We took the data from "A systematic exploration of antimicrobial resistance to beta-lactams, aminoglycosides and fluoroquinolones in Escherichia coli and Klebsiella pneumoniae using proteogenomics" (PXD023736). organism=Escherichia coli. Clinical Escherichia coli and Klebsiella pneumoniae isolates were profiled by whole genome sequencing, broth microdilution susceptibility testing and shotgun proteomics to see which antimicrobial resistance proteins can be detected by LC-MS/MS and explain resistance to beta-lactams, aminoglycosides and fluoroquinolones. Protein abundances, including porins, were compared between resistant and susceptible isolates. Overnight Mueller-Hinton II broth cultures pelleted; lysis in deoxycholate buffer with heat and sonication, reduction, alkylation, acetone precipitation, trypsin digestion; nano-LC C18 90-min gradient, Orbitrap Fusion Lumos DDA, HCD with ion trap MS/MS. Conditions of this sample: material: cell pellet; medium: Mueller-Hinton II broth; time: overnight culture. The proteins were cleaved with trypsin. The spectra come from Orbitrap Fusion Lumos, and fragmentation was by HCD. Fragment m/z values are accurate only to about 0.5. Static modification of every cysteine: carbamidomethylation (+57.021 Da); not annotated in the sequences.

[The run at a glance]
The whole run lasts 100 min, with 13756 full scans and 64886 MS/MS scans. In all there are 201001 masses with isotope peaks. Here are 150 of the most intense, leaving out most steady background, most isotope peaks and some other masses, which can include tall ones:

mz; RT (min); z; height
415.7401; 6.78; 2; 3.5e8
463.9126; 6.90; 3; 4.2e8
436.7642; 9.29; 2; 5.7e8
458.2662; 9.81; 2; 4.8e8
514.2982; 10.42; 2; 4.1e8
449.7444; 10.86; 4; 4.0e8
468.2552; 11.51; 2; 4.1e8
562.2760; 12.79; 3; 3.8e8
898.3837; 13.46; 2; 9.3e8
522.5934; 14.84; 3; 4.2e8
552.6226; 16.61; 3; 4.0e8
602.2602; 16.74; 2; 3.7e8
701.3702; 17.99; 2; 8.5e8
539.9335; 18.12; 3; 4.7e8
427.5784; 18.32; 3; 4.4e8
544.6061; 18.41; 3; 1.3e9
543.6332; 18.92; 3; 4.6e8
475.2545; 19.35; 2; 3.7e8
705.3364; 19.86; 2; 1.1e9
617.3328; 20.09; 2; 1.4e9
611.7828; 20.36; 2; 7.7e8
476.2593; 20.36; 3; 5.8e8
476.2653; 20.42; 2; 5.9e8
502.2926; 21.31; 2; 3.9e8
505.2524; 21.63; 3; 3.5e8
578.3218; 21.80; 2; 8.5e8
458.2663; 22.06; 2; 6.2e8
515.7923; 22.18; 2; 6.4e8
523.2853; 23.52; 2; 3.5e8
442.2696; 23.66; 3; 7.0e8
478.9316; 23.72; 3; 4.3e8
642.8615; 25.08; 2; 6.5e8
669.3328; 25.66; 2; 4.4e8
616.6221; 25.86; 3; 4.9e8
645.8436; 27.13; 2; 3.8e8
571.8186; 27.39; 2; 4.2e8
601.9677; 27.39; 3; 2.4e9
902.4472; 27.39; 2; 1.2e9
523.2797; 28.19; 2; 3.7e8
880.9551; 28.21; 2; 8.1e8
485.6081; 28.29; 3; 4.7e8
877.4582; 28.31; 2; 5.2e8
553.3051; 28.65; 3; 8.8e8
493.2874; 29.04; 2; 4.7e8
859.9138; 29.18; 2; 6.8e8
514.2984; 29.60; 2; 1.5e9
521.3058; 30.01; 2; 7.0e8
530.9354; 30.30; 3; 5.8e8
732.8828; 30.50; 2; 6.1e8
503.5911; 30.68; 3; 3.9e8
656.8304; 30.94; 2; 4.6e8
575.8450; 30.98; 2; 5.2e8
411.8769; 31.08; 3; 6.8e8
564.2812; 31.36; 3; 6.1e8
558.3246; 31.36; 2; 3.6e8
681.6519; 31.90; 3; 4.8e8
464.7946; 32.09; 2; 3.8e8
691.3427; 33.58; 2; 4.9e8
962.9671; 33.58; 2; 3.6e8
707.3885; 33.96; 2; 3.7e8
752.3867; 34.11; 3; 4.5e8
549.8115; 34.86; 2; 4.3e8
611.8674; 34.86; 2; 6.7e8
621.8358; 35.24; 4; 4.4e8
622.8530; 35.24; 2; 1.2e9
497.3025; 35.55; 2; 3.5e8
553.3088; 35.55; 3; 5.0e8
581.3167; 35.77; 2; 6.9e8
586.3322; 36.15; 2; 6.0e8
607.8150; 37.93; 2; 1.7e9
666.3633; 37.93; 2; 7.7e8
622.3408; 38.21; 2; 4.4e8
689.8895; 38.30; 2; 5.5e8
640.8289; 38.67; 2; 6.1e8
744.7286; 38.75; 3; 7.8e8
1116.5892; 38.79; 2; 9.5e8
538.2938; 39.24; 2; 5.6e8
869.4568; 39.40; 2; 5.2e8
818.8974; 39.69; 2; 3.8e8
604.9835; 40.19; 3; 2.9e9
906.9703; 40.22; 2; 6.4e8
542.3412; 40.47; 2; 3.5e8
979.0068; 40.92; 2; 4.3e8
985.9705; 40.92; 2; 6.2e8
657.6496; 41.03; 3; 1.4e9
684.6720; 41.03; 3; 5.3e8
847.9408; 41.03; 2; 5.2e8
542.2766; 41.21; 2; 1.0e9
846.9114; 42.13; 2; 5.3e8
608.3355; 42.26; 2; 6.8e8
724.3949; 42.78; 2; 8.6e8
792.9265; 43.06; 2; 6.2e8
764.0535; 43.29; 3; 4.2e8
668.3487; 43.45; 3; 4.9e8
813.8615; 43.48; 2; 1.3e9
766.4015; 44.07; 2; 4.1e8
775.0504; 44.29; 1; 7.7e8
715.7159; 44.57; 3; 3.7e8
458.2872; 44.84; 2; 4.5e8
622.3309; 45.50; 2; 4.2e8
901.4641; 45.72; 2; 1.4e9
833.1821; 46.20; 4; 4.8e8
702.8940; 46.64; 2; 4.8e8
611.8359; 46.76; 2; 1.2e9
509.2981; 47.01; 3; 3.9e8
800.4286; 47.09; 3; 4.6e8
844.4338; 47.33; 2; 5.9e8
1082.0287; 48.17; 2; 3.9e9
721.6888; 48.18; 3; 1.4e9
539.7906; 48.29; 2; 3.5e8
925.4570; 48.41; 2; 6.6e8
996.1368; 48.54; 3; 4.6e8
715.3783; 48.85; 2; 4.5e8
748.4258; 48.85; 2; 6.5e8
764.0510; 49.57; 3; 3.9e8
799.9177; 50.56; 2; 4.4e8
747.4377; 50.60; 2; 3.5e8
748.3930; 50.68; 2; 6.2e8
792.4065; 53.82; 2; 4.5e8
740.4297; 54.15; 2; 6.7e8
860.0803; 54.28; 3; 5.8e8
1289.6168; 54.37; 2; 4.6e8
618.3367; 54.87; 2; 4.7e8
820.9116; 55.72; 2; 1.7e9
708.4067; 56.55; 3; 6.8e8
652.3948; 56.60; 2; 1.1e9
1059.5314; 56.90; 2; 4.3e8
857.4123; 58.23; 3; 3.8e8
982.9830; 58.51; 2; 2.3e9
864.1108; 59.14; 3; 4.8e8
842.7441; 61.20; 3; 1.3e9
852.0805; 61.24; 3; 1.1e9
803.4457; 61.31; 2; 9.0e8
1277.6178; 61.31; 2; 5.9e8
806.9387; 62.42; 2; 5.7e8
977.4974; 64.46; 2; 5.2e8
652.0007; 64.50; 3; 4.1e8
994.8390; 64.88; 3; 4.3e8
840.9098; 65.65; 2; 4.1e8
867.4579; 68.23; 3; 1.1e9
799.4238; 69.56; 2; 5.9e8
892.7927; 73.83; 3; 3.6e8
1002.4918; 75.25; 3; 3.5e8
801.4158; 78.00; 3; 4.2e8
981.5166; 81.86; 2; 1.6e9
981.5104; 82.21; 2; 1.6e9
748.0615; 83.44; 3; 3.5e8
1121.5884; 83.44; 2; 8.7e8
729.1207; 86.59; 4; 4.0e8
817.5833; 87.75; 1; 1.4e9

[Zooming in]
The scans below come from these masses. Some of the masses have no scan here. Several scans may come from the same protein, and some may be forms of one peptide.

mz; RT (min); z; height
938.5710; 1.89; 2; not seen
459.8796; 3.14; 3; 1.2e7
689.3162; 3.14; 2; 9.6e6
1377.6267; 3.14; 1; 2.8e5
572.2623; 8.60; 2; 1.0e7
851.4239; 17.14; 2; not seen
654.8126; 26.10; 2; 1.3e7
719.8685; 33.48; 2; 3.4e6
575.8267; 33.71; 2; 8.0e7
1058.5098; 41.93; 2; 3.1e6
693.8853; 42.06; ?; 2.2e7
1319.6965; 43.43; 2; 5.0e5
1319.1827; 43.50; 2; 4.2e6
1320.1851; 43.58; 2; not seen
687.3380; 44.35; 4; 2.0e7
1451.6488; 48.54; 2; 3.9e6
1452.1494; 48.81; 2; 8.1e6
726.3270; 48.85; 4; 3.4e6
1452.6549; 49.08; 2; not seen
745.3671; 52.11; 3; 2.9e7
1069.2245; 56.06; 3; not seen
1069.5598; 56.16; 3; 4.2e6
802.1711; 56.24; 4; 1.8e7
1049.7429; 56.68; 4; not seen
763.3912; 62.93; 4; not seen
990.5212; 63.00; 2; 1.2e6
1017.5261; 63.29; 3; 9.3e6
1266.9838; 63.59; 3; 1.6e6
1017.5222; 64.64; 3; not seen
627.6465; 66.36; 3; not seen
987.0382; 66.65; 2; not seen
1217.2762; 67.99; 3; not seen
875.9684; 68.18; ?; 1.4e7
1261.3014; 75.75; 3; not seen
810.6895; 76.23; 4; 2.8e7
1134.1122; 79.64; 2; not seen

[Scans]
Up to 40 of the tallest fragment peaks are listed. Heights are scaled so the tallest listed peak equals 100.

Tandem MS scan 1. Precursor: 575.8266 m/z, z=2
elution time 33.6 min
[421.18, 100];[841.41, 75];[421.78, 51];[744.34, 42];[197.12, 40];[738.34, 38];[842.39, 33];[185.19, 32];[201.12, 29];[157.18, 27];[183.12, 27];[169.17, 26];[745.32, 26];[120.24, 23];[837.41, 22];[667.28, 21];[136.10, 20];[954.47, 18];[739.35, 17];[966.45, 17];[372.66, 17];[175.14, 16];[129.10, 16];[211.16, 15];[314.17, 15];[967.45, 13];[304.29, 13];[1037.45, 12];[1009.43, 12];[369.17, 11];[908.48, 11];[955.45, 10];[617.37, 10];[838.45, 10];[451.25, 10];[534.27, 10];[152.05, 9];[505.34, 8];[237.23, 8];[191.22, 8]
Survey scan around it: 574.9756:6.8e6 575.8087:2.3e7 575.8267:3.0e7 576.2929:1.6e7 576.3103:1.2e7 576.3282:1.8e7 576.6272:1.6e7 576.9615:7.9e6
Peak assignments: y1 +R 175.14; y4 +TEE 534.27; y6 +PL 744.34; y6(2+) 372.66; y7 +P 841.41; y7(2+) 421.18; y8 +L 954.47; b2 +VP 197.12; b6 617.37; y1-H2O 157.18; a2 169.17; y6 13C 745.32; y7 13C 842.39; y8 13C 955.45
Peptide call: VPLPPLTEER (confidence 0.99)

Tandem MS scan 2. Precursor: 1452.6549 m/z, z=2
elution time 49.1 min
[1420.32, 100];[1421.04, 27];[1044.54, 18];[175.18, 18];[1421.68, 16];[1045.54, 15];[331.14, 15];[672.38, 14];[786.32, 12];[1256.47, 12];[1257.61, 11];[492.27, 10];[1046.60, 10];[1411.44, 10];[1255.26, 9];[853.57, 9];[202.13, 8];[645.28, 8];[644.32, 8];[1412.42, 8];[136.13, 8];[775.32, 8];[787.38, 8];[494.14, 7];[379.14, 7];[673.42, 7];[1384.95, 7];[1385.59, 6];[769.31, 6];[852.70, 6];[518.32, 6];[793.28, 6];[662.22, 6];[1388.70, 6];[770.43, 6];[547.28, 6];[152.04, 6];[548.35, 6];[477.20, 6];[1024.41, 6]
Peak assignments: y1 +R 175.18; y3 +GF 379.14; y4 +L 492.27; b2 +SN 202.13; b3 +E 331.14; b4 +Y 494.14; b4-NH3 477.20; b5-H2O 547.28; b6-NH3 662.22; b7-NH3 775.32; Imm-Y 136.13
Peptide call: SNEYANLVGGERYEPDEENPM(ox)LGFR with an M+2 precursor (confidence 0.85)

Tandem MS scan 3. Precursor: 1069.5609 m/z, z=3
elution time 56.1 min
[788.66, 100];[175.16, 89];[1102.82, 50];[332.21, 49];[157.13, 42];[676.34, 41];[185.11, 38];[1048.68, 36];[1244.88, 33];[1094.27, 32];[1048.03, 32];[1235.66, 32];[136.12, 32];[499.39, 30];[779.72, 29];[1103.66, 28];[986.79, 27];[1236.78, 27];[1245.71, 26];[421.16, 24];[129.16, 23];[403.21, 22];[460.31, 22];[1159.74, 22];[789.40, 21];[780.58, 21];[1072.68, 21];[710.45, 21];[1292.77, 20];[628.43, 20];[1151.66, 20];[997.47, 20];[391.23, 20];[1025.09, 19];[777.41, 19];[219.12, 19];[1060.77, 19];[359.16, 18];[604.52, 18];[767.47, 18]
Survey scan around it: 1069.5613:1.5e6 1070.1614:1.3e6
Peak assignments: y1 +R 175.16; y3 +ER 460.31; y8(2+) 499.39; y10(2+) +PL 604.52; y13(2+) +IRV 788.66; y20(2+) 1102.82; y21(2+) +N 1159.74; y23(2+) +GL 1244.88; b2 +AI 185.11; b3 +M(ox) 332.21; b4 +A 403.21; b21(2+) 1048.68; y23-H2O(2+) 1235.66; a2 or y1-H2O 157.13; y8 or y18(2+) 997.47
Peptide call: AIM(ox)ASDLGLNPNSAGSDIRVPLPPLTEERR with an M+1 precursor (confidence 0.85)

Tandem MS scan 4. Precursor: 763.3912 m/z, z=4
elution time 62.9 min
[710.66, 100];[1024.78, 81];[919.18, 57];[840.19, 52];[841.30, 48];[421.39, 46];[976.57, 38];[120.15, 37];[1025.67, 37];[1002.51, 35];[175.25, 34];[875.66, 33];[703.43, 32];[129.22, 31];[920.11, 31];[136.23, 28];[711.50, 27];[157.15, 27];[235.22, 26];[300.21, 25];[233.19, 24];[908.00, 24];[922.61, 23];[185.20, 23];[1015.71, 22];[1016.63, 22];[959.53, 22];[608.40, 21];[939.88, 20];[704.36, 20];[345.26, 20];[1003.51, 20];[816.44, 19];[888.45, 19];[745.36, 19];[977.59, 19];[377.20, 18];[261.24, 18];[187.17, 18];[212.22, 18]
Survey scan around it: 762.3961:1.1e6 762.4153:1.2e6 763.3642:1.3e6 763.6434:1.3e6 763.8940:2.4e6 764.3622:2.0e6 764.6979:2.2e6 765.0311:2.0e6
Peak assignments: y1 +R 175.25; y7(2+) 421.39; y12(2+) 710.66; y15(2+) +GSD 840.19; y16(2+) +A 875.66; y17(2+) +S 919.18; y18(2+) +N(deam) 976.57; y19(2+) +P 1024.78; b2 +AI 185.20; b9 888.45; b10 +N 1002.51; a2 or y1-H2O 157.15; b17(2+) or y23(3+) 816.44; b10 13C 1003.51
Peptide call: AIM(ox)ASDLGLNPN(deam)SAGSDIRVPLPPLTEER (confidence 0.75) / AIM(ox)ASDLGLN(deam)PNSAGSDIRVPLPPLTEER (confidence 0.05)
The fragments leave the site open.

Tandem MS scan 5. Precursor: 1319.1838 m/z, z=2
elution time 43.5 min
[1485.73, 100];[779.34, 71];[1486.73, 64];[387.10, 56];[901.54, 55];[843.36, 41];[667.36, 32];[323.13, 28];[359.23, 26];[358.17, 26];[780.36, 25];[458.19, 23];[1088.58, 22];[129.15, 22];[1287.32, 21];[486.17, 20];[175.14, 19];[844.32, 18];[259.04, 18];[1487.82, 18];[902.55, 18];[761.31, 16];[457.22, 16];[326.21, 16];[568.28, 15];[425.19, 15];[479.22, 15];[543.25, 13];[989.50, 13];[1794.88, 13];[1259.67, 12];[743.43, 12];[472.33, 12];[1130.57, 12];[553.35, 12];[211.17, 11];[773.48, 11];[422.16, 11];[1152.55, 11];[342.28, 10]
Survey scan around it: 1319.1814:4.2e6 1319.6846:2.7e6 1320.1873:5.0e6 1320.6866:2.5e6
Peak assignments: y1 +R 175.14; y3 +AL 359.23; y4 +I 472.33; y7 +TTV 773.48; y8 +K 901.54; y10 +ND 1130.57; y11 +E 1259.67; y13 +PE 1485.73; y13(2+) 743.43; y16 +PLV 1794.88; b2 +(pyro)-QM(ox) 259.04; b3 +Q 387.10; b4 +V 486.17; b5 +G 543.25; b8 +GKD 843.36; b11 +PLV 1152.55; y3-NH3 342.28; y5-H2O 553.35; a4 458.19; b8 13C 844.32; y8 13C 902.55; y13 13C 1486.73
Peptide call: (pyro)-QM(ox)QVGGKDPLVPEENDKTTVIALR (confidence 0.99)

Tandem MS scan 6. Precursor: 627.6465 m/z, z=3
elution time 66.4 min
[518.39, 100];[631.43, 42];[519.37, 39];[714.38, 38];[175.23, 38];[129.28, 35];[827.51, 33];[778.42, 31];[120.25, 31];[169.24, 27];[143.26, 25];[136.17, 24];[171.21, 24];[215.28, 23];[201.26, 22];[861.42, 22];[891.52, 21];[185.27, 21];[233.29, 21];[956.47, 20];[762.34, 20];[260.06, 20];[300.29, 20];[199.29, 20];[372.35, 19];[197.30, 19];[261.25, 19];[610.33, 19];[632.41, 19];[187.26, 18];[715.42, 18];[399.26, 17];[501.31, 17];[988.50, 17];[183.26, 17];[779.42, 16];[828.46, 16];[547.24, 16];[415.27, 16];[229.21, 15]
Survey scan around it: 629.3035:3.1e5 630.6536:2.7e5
Peak assignments: y1 +R 175.23; y4 +PFV 518.39; y5 +I 631.43; y6 +M(ox) 778.42; y7 +I 891.52; b5 547.24; b7 +TN 762.34; b8 +V 861.42; y4-NH3 501.31; Imm-F 120.25; y4 13C 519.37; y5 13C 632.41; y6 13C 779.42
Peptide call: NDM(ox)GLTNVEIM(ox)IPFVR (confidence 0.99)

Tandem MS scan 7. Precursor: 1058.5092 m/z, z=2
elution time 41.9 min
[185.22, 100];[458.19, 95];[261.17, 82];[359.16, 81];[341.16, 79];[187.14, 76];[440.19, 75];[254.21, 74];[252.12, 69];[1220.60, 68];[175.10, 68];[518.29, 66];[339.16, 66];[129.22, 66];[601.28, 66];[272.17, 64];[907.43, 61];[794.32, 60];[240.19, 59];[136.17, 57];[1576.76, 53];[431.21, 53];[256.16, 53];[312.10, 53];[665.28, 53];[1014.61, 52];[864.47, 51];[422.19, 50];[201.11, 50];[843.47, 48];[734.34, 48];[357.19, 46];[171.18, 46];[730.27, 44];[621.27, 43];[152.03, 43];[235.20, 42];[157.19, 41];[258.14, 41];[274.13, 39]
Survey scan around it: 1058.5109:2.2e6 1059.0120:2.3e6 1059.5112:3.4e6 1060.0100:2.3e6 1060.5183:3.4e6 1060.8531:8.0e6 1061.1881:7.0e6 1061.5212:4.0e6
Peak assignments: y2 +NK 261.17; y4 +GI 431.21; y5 +S 518.29; y6 +M(ox) 665.28; y7 +E 794.32; y8 +L 907.43; b2 +VS 187.14; b3 +S 274.13; b3-H2O 256.16; b4-H2O 357.19; b5-H2O 458.19; Imm-Y 136.17
Peptide call: VSSTTPSSGEYLLEM(ox)SGINK (confidence 0.90)

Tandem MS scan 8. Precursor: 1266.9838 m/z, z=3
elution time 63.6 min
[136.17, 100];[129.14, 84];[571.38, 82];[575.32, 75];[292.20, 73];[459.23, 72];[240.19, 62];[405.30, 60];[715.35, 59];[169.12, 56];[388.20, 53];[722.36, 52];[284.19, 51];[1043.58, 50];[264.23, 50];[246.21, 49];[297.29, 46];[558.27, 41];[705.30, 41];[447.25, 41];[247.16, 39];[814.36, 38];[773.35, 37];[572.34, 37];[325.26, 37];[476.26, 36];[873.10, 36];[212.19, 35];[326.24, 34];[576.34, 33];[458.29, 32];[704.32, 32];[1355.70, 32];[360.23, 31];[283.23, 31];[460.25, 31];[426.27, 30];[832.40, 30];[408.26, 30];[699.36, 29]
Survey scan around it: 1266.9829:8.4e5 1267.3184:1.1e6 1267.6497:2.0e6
Peak assignments: y2 +VK 246.21; y5 +PID 571.38; y6 +K 699.36; y10 1043.58; y17(2+) 873.10; b2 +QY 292.20; b3 +I 405.30; b4 +A 476.26; b5 +V 575.32; b6 +M(ox) 722.36; y1-H2O 129.14; b3-NH3 388.20; b4-H2O 458.29; b4-NH3 459.23; a2 264.23; Imm-Y 136.17; y5 13C 572.34; b5 13C 576.34
Peptide call: QYIAVM(ox)PGEYQGTVYVPAAPGGITLYGTGEKPIDVK (confidence 0.90)

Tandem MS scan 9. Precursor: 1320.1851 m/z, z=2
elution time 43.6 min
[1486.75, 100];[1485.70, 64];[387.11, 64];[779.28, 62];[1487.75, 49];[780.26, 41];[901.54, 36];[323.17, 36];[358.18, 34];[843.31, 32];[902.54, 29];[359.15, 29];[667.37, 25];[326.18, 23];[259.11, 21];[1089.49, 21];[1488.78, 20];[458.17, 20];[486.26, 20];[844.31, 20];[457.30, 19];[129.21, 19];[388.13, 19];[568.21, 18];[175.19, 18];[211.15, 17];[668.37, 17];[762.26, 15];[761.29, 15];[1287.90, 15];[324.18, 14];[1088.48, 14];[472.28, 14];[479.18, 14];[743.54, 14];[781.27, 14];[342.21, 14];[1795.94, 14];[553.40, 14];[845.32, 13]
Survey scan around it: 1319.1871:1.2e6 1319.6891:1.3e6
Against scan 5, this peptide measures about 2.00 Da heavier. Recurring here: scan 5's y1, y4 and y8.
Peak assignments: y1 +R 175.19; y4 +IAL 472.28; y8 901.54; y13 1486.75; y16 +PLV 1795.94; b3 +QMQ 388.13; y3-NH3 342.21; y5-H2O 553.40; y13 13C 1487.75
Peptide call: QMQVGGKDPLVPEEN(deam)DKTTVIALR (confidence 0.55)

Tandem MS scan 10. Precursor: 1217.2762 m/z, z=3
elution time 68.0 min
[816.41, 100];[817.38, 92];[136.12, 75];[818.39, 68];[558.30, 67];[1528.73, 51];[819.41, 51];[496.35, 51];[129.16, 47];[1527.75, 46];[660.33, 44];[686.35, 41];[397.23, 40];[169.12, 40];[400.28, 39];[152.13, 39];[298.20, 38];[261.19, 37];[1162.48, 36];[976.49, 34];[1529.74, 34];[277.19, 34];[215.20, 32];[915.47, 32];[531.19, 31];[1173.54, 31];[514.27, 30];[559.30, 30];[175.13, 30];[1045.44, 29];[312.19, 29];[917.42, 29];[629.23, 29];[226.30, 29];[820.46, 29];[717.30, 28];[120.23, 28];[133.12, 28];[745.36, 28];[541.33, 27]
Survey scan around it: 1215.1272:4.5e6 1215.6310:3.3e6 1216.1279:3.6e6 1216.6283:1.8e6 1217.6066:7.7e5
Peak assignments: y1 +N 133.12; y3 +SG 277.19; y6 +PAL 558.30; y7 +K 686.35; y9 +DN 915.47; b5 531.19; b6 +E 660.33; b7 +G 717.30; b8 +V 816.41; b9 +T 917.42; b10 +Q 1045.44; b11 +Q 1173.54; y6-NH3 541.33; Imm-F 120.23; y6 13C 559.30
Peptide call: (pyro)-QQPGHEGVTQQTLTLTFNSSGVLTNIDNKPALSGN (confidence 0.90)

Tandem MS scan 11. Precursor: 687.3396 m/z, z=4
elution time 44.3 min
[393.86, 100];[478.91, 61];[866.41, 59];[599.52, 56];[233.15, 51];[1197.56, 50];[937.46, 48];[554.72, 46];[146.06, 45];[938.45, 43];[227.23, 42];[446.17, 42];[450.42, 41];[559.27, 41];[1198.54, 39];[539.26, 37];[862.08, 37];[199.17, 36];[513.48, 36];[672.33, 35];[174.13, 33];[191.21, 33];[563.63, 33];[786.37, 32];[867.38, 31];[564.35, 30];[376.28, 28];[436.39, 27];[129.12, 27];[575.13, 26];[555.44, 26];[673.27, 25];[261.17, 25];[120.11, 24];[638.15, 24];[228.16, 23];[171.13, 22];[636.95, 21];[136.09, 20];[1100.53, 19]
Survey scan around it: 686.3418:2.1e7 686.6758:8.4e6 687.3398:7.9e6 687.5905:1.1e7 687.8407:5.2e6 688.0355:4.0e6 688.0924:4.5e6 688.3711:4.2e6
Peak assignments: y4 376.28; y5 +Y 539.26; y6 +V 638.15; y9 +GGN 866.41; y10 +A 937.46; y11 +Y 1100.53; y12 +P 1197.56; b4 446.17; b5 +I 559.27; b6 +I 672.33; b7 +N 786.37; b7(2+) 393.86; b8(2+) +I 450.42; b9(2+) +G 478.91; b13(2+) 636.95; y1-H2O 129.12; Imm-Y 136.09; y9 13C 867.38; y12 13C 1198.54
Peptide call: NHGHIINIGSTAGSW(kyn)PYAGGNVYGATK (confidence 0.85)

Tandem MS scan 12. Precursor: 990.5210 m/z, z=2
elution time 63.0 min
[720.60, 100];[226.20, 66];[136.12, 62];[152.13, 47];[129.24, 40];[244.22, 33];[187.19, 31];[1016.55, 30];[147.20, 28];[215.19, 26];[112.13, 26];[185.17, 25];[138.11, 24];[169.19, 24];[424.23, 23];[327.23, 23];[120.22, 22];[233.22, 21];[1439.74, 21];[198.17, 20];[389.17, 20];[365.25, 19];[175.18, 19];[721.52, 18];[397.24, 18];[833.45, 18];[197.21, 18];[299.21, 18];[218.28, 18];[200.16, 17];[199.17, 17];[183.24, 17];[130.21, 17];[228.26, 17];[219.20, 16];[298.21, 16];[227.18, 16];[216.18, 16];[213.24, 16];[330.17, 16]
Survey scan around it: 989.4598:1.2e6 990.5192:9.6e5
Peak assignments: y1 +K 147.20; y2 +A 218.28; y3 +F 365.25; y9 1016.55; y13 1439.74; y15(2+) +PQ 833.45; b2 +DV 215.19; y1-H2O 129.24; y2-H2O 200.16; b2-H2O 197.21; b3-H2O 298.21; a2 187.19; y6 or y13(2+) 720.60; Imm-F 120.22
Peptide call: DVTPQPPQTPQALLEFAK (confidence 0.90)

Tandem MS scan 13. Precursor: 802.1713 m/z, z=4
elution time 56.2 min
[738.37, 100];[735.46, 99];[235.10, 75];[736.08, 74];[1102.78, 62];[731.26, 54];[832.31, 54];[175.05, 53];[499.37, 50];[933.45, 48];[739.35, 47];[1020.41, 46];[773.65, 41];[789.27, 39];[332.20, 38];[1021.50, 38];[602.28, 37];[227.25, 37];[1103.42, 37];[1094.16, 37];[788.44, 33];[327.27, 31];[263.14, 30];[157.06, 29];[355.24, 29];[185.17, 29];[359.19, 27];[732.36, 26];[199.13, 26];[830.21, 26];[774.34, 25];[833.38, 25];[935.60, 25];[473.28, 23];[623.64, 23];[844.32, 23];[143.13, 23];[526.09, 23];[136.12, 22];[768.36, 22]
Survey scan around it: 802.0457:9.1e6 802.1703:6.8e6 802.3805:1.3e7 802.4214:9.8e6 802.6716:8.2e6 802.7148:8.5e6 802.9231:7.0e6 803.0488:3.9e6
Peak assignments: y1 +R 175.05; y8(2+) 499.37; y13(2+) 788.44; y20(2+) 1102.78; y20(3+) 735.46; y21(3+) +N 773.65; y23(3+) +GL 830.21; y26(3+) +SDL 935.60; b2 +AI 185.17; b3 +M(ox) 332.20; a2 or y1-H2O 157.06
Peptide call: AIM(ox)ASDLGLNPNSAGSDIRVPLPPLTEERR (confidence 0.90)

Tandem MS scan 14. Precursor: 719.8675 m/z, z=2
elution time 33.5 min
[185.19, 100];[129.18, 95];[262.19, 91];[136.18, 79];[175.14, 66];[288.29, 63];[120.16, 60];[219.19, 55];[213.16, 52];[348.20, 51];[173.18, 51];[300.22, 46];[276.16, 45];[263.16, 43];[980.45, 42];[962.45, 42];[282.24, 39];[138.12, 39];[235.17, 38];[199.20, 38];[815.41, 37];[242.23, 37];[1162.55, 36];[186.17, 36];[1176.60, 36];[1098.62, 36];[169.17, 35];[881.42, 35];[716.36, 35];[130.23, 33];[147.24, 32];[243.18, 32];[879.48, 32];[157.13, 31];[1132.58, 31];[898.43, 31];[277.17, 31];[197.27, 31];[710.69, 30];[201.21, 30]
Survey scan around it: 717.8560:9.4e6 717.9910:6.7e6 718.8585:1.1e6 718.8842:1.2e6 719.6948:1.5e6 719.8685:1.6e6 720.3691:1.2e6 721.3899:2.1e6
Peak assignments: y1 +R 175.14; y2 +T 276.16; y7 879.48; b2 +IV 213.16; b3 +S 300.22; y1-H2O 157.13; b3-H2O 282.24; a2 185.19; precursor-H2O(2+) 710.69
Peptide call: IVSIM(ox)VEM(ox)VETR (confidence 0.90)

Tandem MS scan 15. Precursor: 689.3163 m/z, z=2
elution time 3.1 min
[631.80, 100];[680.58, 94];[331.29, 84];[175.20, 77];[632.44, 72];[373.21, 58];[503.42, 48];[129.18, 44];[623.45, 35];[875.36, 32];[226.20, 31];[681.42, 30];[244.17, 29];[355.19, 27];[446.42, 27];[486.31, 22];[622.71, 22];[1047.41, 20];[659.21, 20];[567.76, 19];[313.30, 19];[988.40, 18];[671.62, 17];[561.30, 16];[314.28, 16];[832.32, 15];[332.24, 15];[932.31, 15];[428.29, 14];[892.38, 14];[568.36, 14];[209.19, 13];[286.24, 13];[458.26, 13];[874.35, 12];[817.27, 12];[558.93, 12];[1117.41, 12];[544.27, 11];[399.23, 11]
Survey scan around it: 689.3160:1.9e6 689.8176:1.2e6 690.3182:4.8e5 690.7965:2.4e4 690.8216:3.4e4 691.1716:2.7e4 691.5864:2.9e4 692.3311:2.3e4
Peak assignments: y1 +R 175.20; y2 +R 331.29; y3 +D 446.42; y4 +D 561.30; y7 +SED 892.38; y8(2+) +I 503.42; y9(2+) +E 567.76; y10(2+) +K 631.80; b2 +DK 244.17; b3 +E 373.21; b4 +I 486.31; b7 +SED 817.27; b8 +D 932.31; b9 +D 1047.41; y2-H2O 313.30; y3-H2O 428.29; y4-NH3 544.27; y7-H2O 874.35; y7-NH3 875.36; y8-NH3 988.40; y9-NH3 1117.41; y9-H2O(2+) 558.93; b2-H2O 226.20; b3-H2O 355.19; a4 458.26; precursor-H2O(2+) 680.58
Peptide call: DKEISEDDDRR (confidence 0.99)

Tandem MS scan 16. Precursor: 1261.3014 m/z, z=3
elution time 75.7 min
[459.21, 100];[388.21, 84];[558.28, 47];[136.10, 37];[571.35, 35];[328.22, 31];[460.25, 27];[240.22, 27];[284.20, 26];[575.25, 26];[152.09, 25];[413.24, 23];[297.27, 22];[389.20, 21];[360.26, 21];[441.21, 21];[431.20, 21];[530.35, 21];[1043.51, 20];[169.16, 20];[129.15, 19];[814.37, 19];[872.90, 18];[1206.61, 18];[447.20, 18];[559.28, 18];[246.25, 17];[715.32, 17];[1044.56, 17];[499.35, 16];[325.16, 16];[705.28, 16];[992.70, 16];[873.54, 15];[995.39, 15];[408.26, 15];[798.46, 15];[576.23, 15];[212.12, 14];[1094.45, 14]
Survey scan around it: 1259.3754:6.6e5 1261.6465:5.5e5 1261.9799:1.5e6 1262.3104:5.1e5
Against scan 8, this peptide measures about 17.05 Da lighter. Shared peaks include that scan's y2, y5, y10 and y17(2+). Shifted by that mass: that scan's b3 to 388.21, b4 to 459.21, b5 to 558.28, b6 to 705.28.
Peak assignments: y2 +VK 246.25; y5 +PID 571.35; y10 1043.51; y11 +Y 1206.61; y17(2+) 872.90; y20(2+) +PAA 992.70; b3 +(pyro)-QYI 388.21; b4 +A 459.21; b5 +V 558.28; b6 +M(ox) 705.28; b4-H2O 441.21; a3 360.26; a4 431.20; y1-H2O or b2-H2O(2+) 129.15; Imm-Y 136.10; b3 13C 389.20; b4 13C 460.25; b5 13C 559.28; y10 13C 1044.56
Peptide call: (pyro)-QYIAVM(ox)PGEYQGTVYVPAAPGGITLYGTGEKPIDVK (confidence 0.90)

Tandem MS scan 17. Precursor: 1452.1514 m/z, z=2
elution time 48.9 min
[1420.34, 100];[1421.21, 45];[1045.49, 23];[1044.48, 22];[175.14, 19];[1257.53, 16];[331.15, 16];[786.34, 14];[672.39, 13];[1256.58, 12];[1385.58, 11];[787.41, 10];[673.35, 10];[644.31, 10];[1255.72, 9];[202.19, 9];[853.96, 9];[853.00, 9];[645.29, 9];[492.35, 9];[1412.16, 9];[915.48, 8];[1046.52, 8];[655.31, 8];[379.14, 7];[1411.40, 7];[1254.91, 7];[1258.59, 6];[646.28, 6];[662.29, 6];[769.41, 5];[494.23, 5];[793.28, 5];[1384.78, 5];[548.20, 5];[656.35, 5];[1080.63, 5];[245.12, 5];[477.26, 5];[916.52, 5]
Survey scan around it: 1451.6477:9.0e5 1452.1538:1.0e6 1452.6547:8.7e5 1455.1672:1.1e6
Peak assignments: y1 +R 175.14; y3 +GF 379.14; y4 +L 492.35; b2 +SN 202.19; b3 +E 331.15; b4 +Y 494.23; b4-NH3 477.26; b5-NH3 548.20; b6-NH3 662.29
Peptide call: SNEYANLVGGERYEPDEENPM(ox)LGFR with an M+1 precursor (confidence 0.65) / SNEYAN(deam)LVGGERYEPDEENPM(ox)LGFR (confidence 0.20)
Deamidation and a 13C precursor both add about 1 Da.

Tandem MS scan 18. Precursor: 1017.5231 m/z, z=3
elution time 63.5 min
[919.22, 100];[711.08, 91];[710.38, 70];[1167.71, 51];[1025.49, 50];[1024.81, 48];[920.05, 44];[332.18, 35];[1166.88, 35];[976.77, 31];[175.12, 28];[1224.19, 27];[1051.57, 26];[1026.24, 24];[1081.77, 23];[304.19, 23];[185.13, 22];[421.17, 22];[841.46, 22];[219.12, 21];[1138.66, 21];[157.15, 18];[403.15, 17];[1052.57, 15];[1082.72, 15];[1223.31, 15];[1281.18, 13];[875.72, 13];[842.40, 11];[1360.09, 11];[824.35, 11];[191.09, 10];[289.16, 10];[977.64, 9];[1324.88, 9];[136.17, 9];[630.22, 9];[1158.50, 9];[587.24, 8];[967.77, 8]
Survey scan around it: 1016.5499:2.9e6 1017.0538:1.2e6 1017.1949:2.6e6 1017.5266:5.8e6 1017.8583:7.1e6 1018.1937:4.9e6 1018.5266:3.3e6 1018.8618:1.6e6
Relative to scan 13, this peptide measures about 155.11 Da lighter. The peaks in common include scan 13's b2, b3 and y1. Moved by the same mass, divided by the ion's charge: that scan's y20(2+) to 1025.49 (y19(2+) here).
Peak assignments: y1 +R 175.12; y2 +E 304.19; y7 841.46; y7(2+) 421.17; y9 +PL 1051.57; y12(2+) +IRV 710.38; y16(2+) 875.72; y17(2+) +S 919.22; y18(2+) +N(deam) 976.77; y19(2+) +P 1025.49; y21(2+) +LN 1138.66; y22(2+) +G 1166.88; y24(2+) +DL 1281.18; y25(2+) +S 1324.88; y26(2+) +A 1360.09; b2 +AI 185.13; b3 +M(ox) 332.18; b4 +A 403.15; y5-NH3 630.22; y7-NH3 824.35; b6-H2O 587.24; a2 or y1-H2O 157.15; y7 13C 842.40; y9 13C 1052.57
Peptide call: AIM(ox)ASDLGLNPN(deam)SAGSDIRVPLPPLTEER (confidence 0.80) / AIM(ox)ASDLGLN(deam)PNSAGSDIRVPLPPLTEER (confidence 0.10)
The fragments leave the site open.

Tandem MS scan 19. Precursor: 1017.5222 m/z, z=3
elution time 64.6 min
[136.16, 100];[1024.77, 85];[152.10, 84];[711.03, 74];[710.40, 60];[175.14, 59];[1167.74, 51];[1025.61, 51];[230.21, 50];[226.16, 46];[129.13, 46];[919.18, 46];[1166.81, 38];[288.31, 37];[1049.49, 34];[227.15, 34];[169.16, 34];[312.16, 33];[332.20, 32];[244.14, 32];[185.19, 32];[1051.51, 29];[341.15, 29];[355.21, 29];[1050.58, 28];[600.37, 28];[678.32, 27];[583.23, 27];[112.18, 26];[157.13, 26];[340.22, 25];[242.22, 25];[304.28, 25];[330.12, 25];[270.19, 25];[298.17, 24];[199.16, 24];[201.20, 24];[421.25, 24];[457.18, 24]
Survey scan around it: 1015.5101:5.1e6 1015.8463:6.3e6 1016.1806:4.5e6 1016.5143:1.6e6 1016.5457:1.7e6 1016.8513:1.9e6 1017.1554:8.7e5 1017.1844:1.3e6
Peak assignments: y1 +R 175.14; y2 +E 304.28; y7(2+) 421.25; y9 +PL 1051.51; y12(2+) +IRV 710.40; y17(2+) 919.18; y19(2+) +PN(deam) 1024.77; b2 +AI 185.19; b3 +M(ox) 332.20; b21(2+) 1049.49; a2 or y1-H2O 157.13
Peptide call: AIM(ox)ASDLGLNPN(deam)SAGSDIRVPLPPLTEER (confidence 0.20) / AIM(ox)ASDLGLNPNSAGSDIRVPLPPLTEER with an M+1 precursor (confidence 0.10) / AIM(ox)ASDLGLN(deam)PNSAGSDIRVPLPPLTEER (confidence 0.10)

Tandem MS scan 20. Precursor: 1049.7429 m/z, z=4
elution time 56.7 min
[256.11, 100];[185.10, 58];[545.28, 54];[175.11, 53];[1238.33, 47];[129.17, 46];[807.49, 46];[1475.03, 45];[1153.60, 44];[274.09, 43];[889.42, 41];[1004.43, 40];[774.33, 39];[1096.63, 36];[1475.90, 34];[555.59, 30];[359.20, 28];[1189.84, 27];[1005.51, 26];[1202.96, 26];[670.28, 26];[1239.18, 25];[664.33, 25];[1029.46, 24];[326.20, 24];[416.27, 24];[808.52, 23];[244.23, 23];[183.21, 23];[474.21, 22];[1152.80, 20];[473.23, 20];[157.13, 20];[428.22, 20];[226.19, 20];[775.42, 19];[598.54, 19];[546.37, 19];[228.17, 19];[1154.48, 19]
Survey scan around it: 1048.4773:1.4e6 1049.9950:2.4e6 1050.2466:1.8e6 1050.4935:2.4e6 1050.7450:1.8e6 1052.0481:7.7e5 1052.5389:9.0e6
Peak assignments: y1 +R 175.11; y3 +IQ 416.27; y4 +E 545.28; y6 +ND 774.33; y7 +D 889.42; y8 +D 1004.43; y20(2+) 1096.63; y21(2+) +I 1152.80; y22(2+) +V 1202.96; y23(2+) +A 1238.33; y33(3+) 1189.84; b3 +DSA 274.09; y1-H2O 157.13; b3-H2O 256.11; b7-NH3 670.28; a4 359.20; a5 473.23; y27(2+) or b28(2+) 1475.03; y4 13C 546.37; y6 13C 775.42; y8 13C 1005.51
Peptide call: DSAINEGFNTAKPW(kyn)ADAVISNRPFAGNTGSVDDNDEIQR (confidence 0.35)

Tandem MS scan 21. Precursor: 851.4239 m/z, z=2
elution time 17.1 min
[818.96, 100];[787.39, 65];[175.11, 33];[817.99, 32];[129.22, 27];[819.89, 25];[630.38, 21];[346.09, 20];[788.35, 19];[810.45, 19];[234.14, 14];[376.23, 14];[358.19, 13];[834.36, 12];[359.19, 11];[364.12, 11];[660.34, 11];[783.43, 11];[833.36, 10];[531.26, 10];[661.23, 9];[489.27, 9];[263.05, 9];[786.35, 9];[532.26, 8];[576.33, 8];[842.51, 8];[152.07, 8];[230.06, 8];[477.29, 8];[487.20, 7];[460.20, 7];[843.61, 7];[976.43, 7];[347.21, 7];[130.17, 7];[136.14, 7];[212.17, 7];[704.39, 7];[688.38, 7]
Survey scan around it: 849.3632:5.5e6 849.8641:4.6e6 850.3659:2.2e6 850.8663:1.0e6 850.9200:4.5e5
Peak assignments: y2 +SK 234.14; y5 +TQI 576.33; y6 +K 704.39; b2 +M(ox)D 263.05; y1-H2O 129.22; b7-NH3 833.36
Peptide call: M(ox)DKCVEAFKTQISK with an M+1 precursor (confidence 0.85)

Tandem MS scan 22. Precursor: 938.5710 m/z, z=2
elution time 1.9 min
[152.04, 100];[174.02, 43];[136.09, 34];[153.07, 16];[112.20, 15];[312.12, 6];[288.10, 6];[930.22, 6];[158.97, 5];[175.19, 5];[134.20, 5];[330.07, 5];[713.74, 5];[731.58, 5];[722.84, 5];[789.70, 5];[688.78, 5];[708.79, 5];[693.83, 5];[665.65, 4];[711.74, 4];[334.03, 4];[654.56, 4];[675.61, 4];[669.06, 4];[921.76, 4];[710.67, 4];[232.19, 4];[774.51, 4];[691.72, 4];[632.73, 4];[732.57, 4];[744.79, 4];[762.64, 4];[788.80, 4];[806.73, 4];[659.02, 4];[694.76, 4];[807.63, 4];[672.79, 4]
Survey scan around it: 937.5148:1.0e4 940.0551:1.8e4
Peak assignments: no ion series assigned
Peptide call: unidentified

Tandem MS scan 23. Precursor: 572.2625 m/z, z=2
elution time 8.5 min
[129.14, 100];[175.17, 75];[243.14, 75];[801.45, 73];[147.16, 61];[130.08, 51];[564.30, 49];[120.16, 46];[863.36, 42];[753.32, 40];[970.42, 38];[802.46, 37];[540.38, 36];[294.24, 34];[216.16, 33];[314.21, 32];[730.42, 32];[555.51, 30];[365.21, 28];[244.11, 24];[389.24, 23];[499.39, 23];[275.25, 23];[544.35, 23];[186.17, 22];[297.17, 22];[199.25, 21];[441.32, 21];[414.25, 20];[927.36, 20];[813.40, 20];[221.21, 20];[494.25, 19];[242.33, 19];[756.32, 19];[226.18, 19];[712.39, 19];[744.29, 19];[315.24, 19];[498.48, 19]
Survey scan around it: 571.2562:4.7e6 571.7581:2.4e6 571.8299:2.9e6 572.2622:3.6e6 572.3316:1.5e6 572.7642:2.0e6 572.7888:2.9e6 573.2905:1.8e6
Peak assignments: y1 +K 147.16; y2 +F 294.24; y3 +A 365.21; y4 +E 494.25; y5(2+) +V 297.17; y6 +C 753.32; y7(2+) +K 441.32; y1-H2O 129.14
Peptide call: M(ox)DKCVEAFK (confidence 0.99)

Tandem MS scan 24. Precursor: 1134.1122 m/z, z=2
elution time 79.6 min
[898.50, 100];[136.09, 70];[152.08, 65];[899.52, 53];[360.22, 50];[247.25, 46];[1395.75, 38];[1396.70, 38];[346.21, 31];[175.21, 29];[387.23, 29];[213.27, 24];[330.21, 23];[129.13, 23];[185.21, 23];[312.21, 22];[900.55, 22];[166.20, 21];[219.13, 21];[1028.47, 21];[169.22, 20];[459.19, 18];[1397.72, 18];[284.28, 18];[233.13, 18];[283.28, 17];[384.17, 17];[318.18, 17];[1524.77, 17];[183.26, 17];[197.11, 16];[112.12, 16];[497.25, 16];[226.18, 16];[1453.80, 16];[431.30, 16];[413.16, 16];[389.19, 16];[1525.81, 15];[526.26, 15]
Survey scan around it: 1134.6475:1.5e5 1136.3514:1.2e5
Peak assignments: y1 +R 175.21; y3 +VL 387.23; y8 898.50; y13 1395.75; y19(2+) 1028.47; b2 +LV 213.27; b3 +M(ox) 360.22; b4 +V 459.19; a2 185.21; a4 431.30; y8 13C 899.52; y13 13C 1396.70
Peptide call: LVM(ox)VANDLPALTDPLVSDVLR (confidence 0.90)

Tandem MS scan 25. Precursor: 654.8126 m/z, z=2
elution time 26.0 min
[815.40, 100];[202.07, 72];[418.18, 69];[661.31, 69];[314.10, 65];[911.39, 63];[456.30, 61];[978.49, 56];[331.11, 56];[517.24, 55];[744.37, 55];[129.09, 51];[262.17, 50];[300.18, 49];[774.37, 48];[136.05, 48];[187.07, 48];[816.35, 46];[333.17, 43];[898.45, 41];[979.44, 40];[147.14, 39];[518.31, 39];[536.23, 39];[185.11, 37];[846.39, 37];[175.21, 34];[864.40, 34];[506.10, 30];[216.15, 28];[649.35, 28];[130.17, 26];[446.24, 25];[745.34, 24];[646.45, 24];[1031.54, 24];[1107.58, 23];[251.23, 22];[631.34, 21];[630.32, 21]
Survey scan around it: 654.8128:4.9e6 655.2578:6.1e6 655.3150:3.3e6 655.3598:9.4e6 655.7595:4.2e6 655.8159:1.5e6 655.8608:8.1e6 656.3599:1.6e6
Peak assignments: y1 +R 175.21; y4 +GGE 418.18; y5 +V 517.24; y6 +L 630.32; y7 +N 744.37; y8 +A 815.40; y9 +Y 978.49; y10 +E 1107.58; b2 +SN 202.07; b3 +E 331.11; b3-NH3 314.10; b7-H2O 774.37; Imm-Y 136.05; y7 13C 745.34; y8 13C 816.35; y9 13C 979.44
Peptide call: SNEYANLVGGER (confidence 0.99)

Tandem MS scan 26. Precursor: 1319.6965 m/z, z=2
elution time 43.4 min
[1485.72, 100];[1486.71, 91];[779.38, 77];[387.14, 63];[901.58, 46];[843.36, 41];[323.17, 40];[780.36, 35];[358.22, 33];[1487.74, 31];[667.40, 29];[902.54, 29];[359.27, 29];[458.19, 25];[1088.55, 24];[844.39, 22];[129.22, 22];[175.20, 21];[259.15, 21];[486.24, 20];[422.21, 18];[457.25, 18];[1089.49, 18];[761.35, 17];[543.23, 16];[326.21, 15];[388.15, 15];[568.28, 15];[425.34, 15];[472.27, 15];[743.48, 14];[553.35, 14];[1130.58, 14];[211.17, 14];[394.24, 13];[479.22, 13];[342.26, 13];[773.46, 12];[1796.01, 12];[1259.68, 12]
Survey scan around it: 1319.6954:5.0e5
Compared with scan 5, this peptide measures about 1.03 Da heavier. The peaks in common include that scan's y3, y4, y7, y8, y10, y11, y13 and y13(2+).
Peak assignments: y1 +R 175.20; y3 +AL 359.27; y4 +I 472.27; y7 +TTV 773.46; y8 +K 901.58; y10 +ND 1130.58; y11 +E 1259.68; y13 +PE 1485.72; y13(2+) 743.48; b3 +QMQ 388.15; b8 844.39; y3-NH3 342.26; y5-H2O 553.35; y8 13C 902.54; y13 13C 1486.71
Peptide call: QMQVGGKDPLVPEENDKTTVIALR (confidence 0.90)

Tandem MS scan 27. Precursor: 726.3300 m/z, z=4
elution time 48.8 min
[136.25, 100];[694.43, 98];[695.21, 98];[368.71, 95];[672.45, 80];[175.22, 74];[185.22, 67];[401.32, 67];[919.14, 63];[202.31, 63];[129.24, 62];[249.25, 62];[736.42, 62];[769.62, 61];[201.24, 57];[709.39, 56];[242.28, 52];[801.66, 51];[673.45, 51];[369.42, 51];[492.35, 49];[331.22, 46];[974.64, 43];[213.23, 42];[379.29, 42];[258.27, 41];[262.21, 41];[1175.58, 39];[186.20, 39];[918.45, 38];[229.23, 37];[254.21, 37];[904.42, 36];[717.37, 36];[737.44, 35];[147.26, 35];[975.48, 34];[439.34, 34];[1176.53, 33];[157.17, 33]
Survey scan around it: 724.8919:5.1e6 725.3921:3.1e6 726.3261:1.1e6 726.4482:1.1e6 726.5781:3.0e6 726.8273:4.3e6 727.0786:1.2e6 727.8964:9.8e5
Relative to scan 25, the neutral mass is about 1593.68 Da heavier. Shared peaks include that scan's b2, b3 and y1.
Peak assignments: y1 +R 175.22; y3 +GF 379.29; y4 +L 492.35; y6 +PM(ox) 736.42; b2 +SN 202.31; b3 +E 331.22; y1-H2O 157.17; Imm-Y 136.25; y6 13C 737.44
Peptide call: SNEYANLVGGERYEPDEENPM(ox)LGFR (confidence 0.90)

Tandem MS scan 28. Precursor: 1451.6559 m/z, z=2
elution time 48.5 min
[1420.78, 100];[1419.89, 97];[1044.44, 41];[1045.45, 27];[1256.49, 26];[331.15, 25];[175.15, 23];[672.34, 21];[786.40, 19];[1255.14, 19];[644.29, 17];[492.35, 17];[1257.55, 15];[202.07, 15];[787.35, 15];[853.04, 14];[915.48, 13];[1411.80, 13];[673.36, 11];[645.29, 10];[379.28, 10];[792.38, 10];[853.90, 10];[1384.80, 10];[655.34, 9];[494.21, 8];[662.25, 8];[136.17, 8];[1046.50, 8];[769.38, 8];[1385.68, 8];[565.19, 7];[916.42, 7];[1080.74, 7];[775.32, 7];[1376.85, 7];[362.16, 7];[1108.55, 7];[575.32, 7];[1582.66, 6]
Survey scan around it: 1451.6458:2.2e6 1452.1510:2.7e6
Same neutral mass as scan 27, in a different charge state and at about the same time. The peaks in common include that scan's b2, b3, y1, y3 and y4.
Peak assignments: y1 +R 175.15; y3 +GF 379.28; y4 +L 492.35; y9 1108.55; b2 +SN 202.07; b3 +E 331.15; b4 +Y 494.21; b5 +A 565.19; b7 +NL 792.38; b14 1582.66; y3-NH3 362.16; b6-NH3 662.25; b7-NH3 775.32; Imm-Y 136.17
Peptide call: SNEYANLVGGERYEPDEENPM(ox)LGFR (confidence 0.90)

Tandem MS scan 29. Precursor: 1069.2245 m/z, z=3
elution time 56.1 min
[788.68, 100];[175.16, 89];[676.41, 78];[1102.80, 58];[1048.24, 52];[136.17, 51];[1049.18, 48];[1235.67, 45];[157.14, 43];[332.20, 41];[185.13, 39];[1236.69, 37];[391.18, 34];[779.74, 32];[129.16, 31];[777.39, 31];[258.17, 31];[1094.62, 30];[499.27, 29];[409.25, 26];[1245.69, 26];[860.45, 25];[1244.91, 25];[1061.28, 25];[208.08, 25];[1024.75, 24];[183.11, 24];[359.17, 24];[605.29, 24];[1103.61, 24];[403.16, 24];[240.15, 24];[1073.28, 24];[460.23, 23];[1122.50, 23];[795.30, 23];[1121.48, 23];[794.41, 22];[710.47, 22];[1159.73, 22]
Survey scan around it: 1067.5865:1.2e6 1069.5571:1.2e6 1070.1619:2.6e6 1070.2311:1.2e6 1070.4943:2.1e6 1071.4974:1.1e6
Same neutral mass as scan 13, at another charge and at about the same time. Recurring here: scan 13's b2, b3, y1, y8(2+), y13(2+) and y20(2+).
Peak assignments: y1 +R 175.16; y3 +ER 460.23; y8(2+) 499.27; y13(2+) 788.68; y20(2+) 1102.80; y21(2+) +N 1159.73; y23(2+) +GL 1244.91; b2 +AI 185.13; b3 +M(ox) 332.20; b4 +A 403.16; b6 +SD 605.29; a9 860.45; a2 or y1-H2O 157.14
Peptide call: AIM(ox)ASDLGLNPNSAGSDIRVPLPPLTEERR (confidence 0.90)

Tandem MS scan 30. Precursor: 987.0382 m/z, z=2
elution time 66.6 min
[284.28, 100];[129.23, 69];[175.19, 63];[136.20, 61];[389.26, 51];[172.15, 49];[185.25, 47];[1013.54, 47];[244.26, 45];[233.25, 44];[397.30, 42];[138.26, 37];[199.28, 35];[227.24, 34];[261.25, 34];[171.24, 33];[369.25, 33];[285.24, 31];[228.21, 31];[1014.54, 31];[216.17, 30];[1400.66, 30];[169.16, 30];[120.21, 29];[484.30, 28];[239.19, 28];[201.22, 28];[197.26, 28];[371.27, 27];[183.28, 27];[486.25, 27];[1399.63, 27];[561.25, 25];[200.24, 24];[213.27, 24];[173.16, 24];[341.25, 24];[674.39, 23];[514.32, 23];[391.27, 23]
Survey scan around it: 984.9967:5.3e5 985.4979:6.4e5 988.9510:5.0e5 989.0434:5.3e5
Peak assignments: y1 +R 175.19; y3 +TD 391.27; y5 +GI 561.25; y6 +L 674.39; y9 +PEL 1013.54; b2 +GI 171.24; b3 +I 284.28; b4 +I 397.30; y4-H2O 486.25; y9 13C 1014.54
Peptide call: GIIIISSEM(ox)PELLGITDR (confidence 0.90)

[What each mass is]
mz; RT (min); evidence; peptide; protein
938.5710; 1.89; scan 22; not assigned; -
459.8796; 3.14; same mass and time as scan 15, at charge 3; DKEISEDDDRR; frr
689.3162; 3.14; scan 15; DKEISEDDDRR; frr
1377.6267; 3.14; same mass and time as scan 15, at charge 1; DKEISEDDDRR; frr
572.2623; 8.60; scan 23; M(ox)DKCVEAFK; frr
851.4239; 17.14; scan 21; M(ox)DKCVEAFKTQISK with an M+1 precursor; frr
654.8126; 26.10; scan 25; SNEYANLVGGER; ppsA
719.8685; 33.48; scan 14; IVSIM(ox)VEM(ox)VETR; yqjE
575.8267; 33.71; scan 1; VPLPPLTEER; frr
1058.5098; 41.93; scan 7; VSSTTPSSGEYLLEM(ox)SGINK; mglA
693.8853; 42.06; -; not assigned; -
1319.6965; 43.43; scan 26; QMQVGGKDPLVPEENDKTTVIALR; rpoZ
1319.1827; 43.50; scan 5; (pyro)-QM(ox)QVGGKDPLVPEENDKTTVIALR; rpoZ
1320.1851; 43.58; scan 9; QMQVGGKDPLVPEEN(deam)DKTTVIALR (uncertain); rpoZ, if the peptide is right
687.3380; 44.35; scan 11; NHGHIINIGSTAGSW(kyn)PYAGGNVYGATK; ydfG
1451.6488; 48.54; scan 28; SNEYANLVGGERYEPDEENPM(ox)LGFR; ppsA
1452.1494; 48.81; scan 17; SNEYANLVGGERYEPDEENPM(ox)LGFR with an M+1 precursor (uncertain); ppsA
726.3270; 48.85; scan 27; SNEYANLVGGERYEPDEENPM(ox)LGFR; ppsA
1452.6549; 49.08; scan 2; SNEYANLVGGERYEPDEENPM(ox)LGFR with an M+2 precursor; ppsA
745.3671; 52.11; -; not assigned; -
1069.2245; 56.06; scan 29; AIM(ox)ASDLGLNPNSAGSDIRVPLPPLTEERR; frr
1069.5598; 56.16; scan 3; AIM(ox)ASDLGLNPNSAGSDIRVPLPPLTEERR with an M+1 precursor; frr
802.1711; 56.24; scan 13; AIM(ox)ASDLGLNPNSAGSDIRVPLPPLTEERR; frr
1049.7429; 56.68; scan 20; DSAINEGFNTAKPW(kyn)ADAVISNRPFAGNTGSVDDNDEIQR (only a guess); ybhC, if the peptide is right
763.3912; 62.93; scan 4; AIM(ox)ASDLGLNPN(deam)SAGSDIRVPLPPLTEER (uncertain); frr, if the peptide is right
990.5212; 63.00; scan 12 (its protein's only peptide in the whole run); DVTPQPPQTPQALLEFAK; ynjB (rests on one peptide)
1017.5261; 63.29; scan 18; AIM(ox)ASDLGLNPN(deam)SAGSDIRVPLPPLTEER (site uncertain); frr
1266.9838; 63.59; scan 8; QYIAVM(ox)PGEYQGTVYVPAAPGGITLYGTGEKPIDVK; ybhC
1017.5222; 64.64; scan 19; AIM(ox)ASDLGLNPN(deam)SAGSDIRVPLPPLTEER (only a guess); frr, if the peptide is right
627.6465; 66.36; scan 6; NDM(ox)GLTNVEIM(ox)IPFVR; ppsA
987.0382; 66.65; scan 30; GIIIISSEM(ox)PELLGITDR; mglA
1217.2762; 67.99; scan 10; (pyro)-QQPGHEGVTQQTLTLTFNSSGVLTNIDNKPALSGN; bamE
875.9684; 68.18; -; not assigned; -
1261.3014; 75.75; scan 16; (pyro)-QYIAVM(ox)PGEYQGTVYVPAAPGGITLYGTGEKPIDVK; ybhC
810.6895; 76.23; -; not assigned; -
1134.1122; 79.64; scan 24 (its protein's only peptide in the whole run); LVM(ox)VANDLPALTDPLVSDVLR; holD (rests on one peptide)

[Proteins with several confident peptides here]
- Scans 1, 3, 13, 15, 18, 21, 23 and 29: 6 peptides of Ribosome-recycling factor (frr, P0A807). These scans cover residues 13-26, 81-110 and 145-155 of its 185 residues. Scans 4 and 19 may belong here too.
- Scans 2, 6, 17, 25, 27 and 28: 3 peptides of Phosphoenolpyruvate synthase (ppsA, P23538). These scans cover residues 584-608 and 634-649 of its 792 residues.
- Scans 7 and 30: 2 peptides of Galactose/methyl galactoside import ATP-binding protein MglA (mglA, Q8X5D9). These scans cover residues 2-21 and 458-475 of its 506 residues.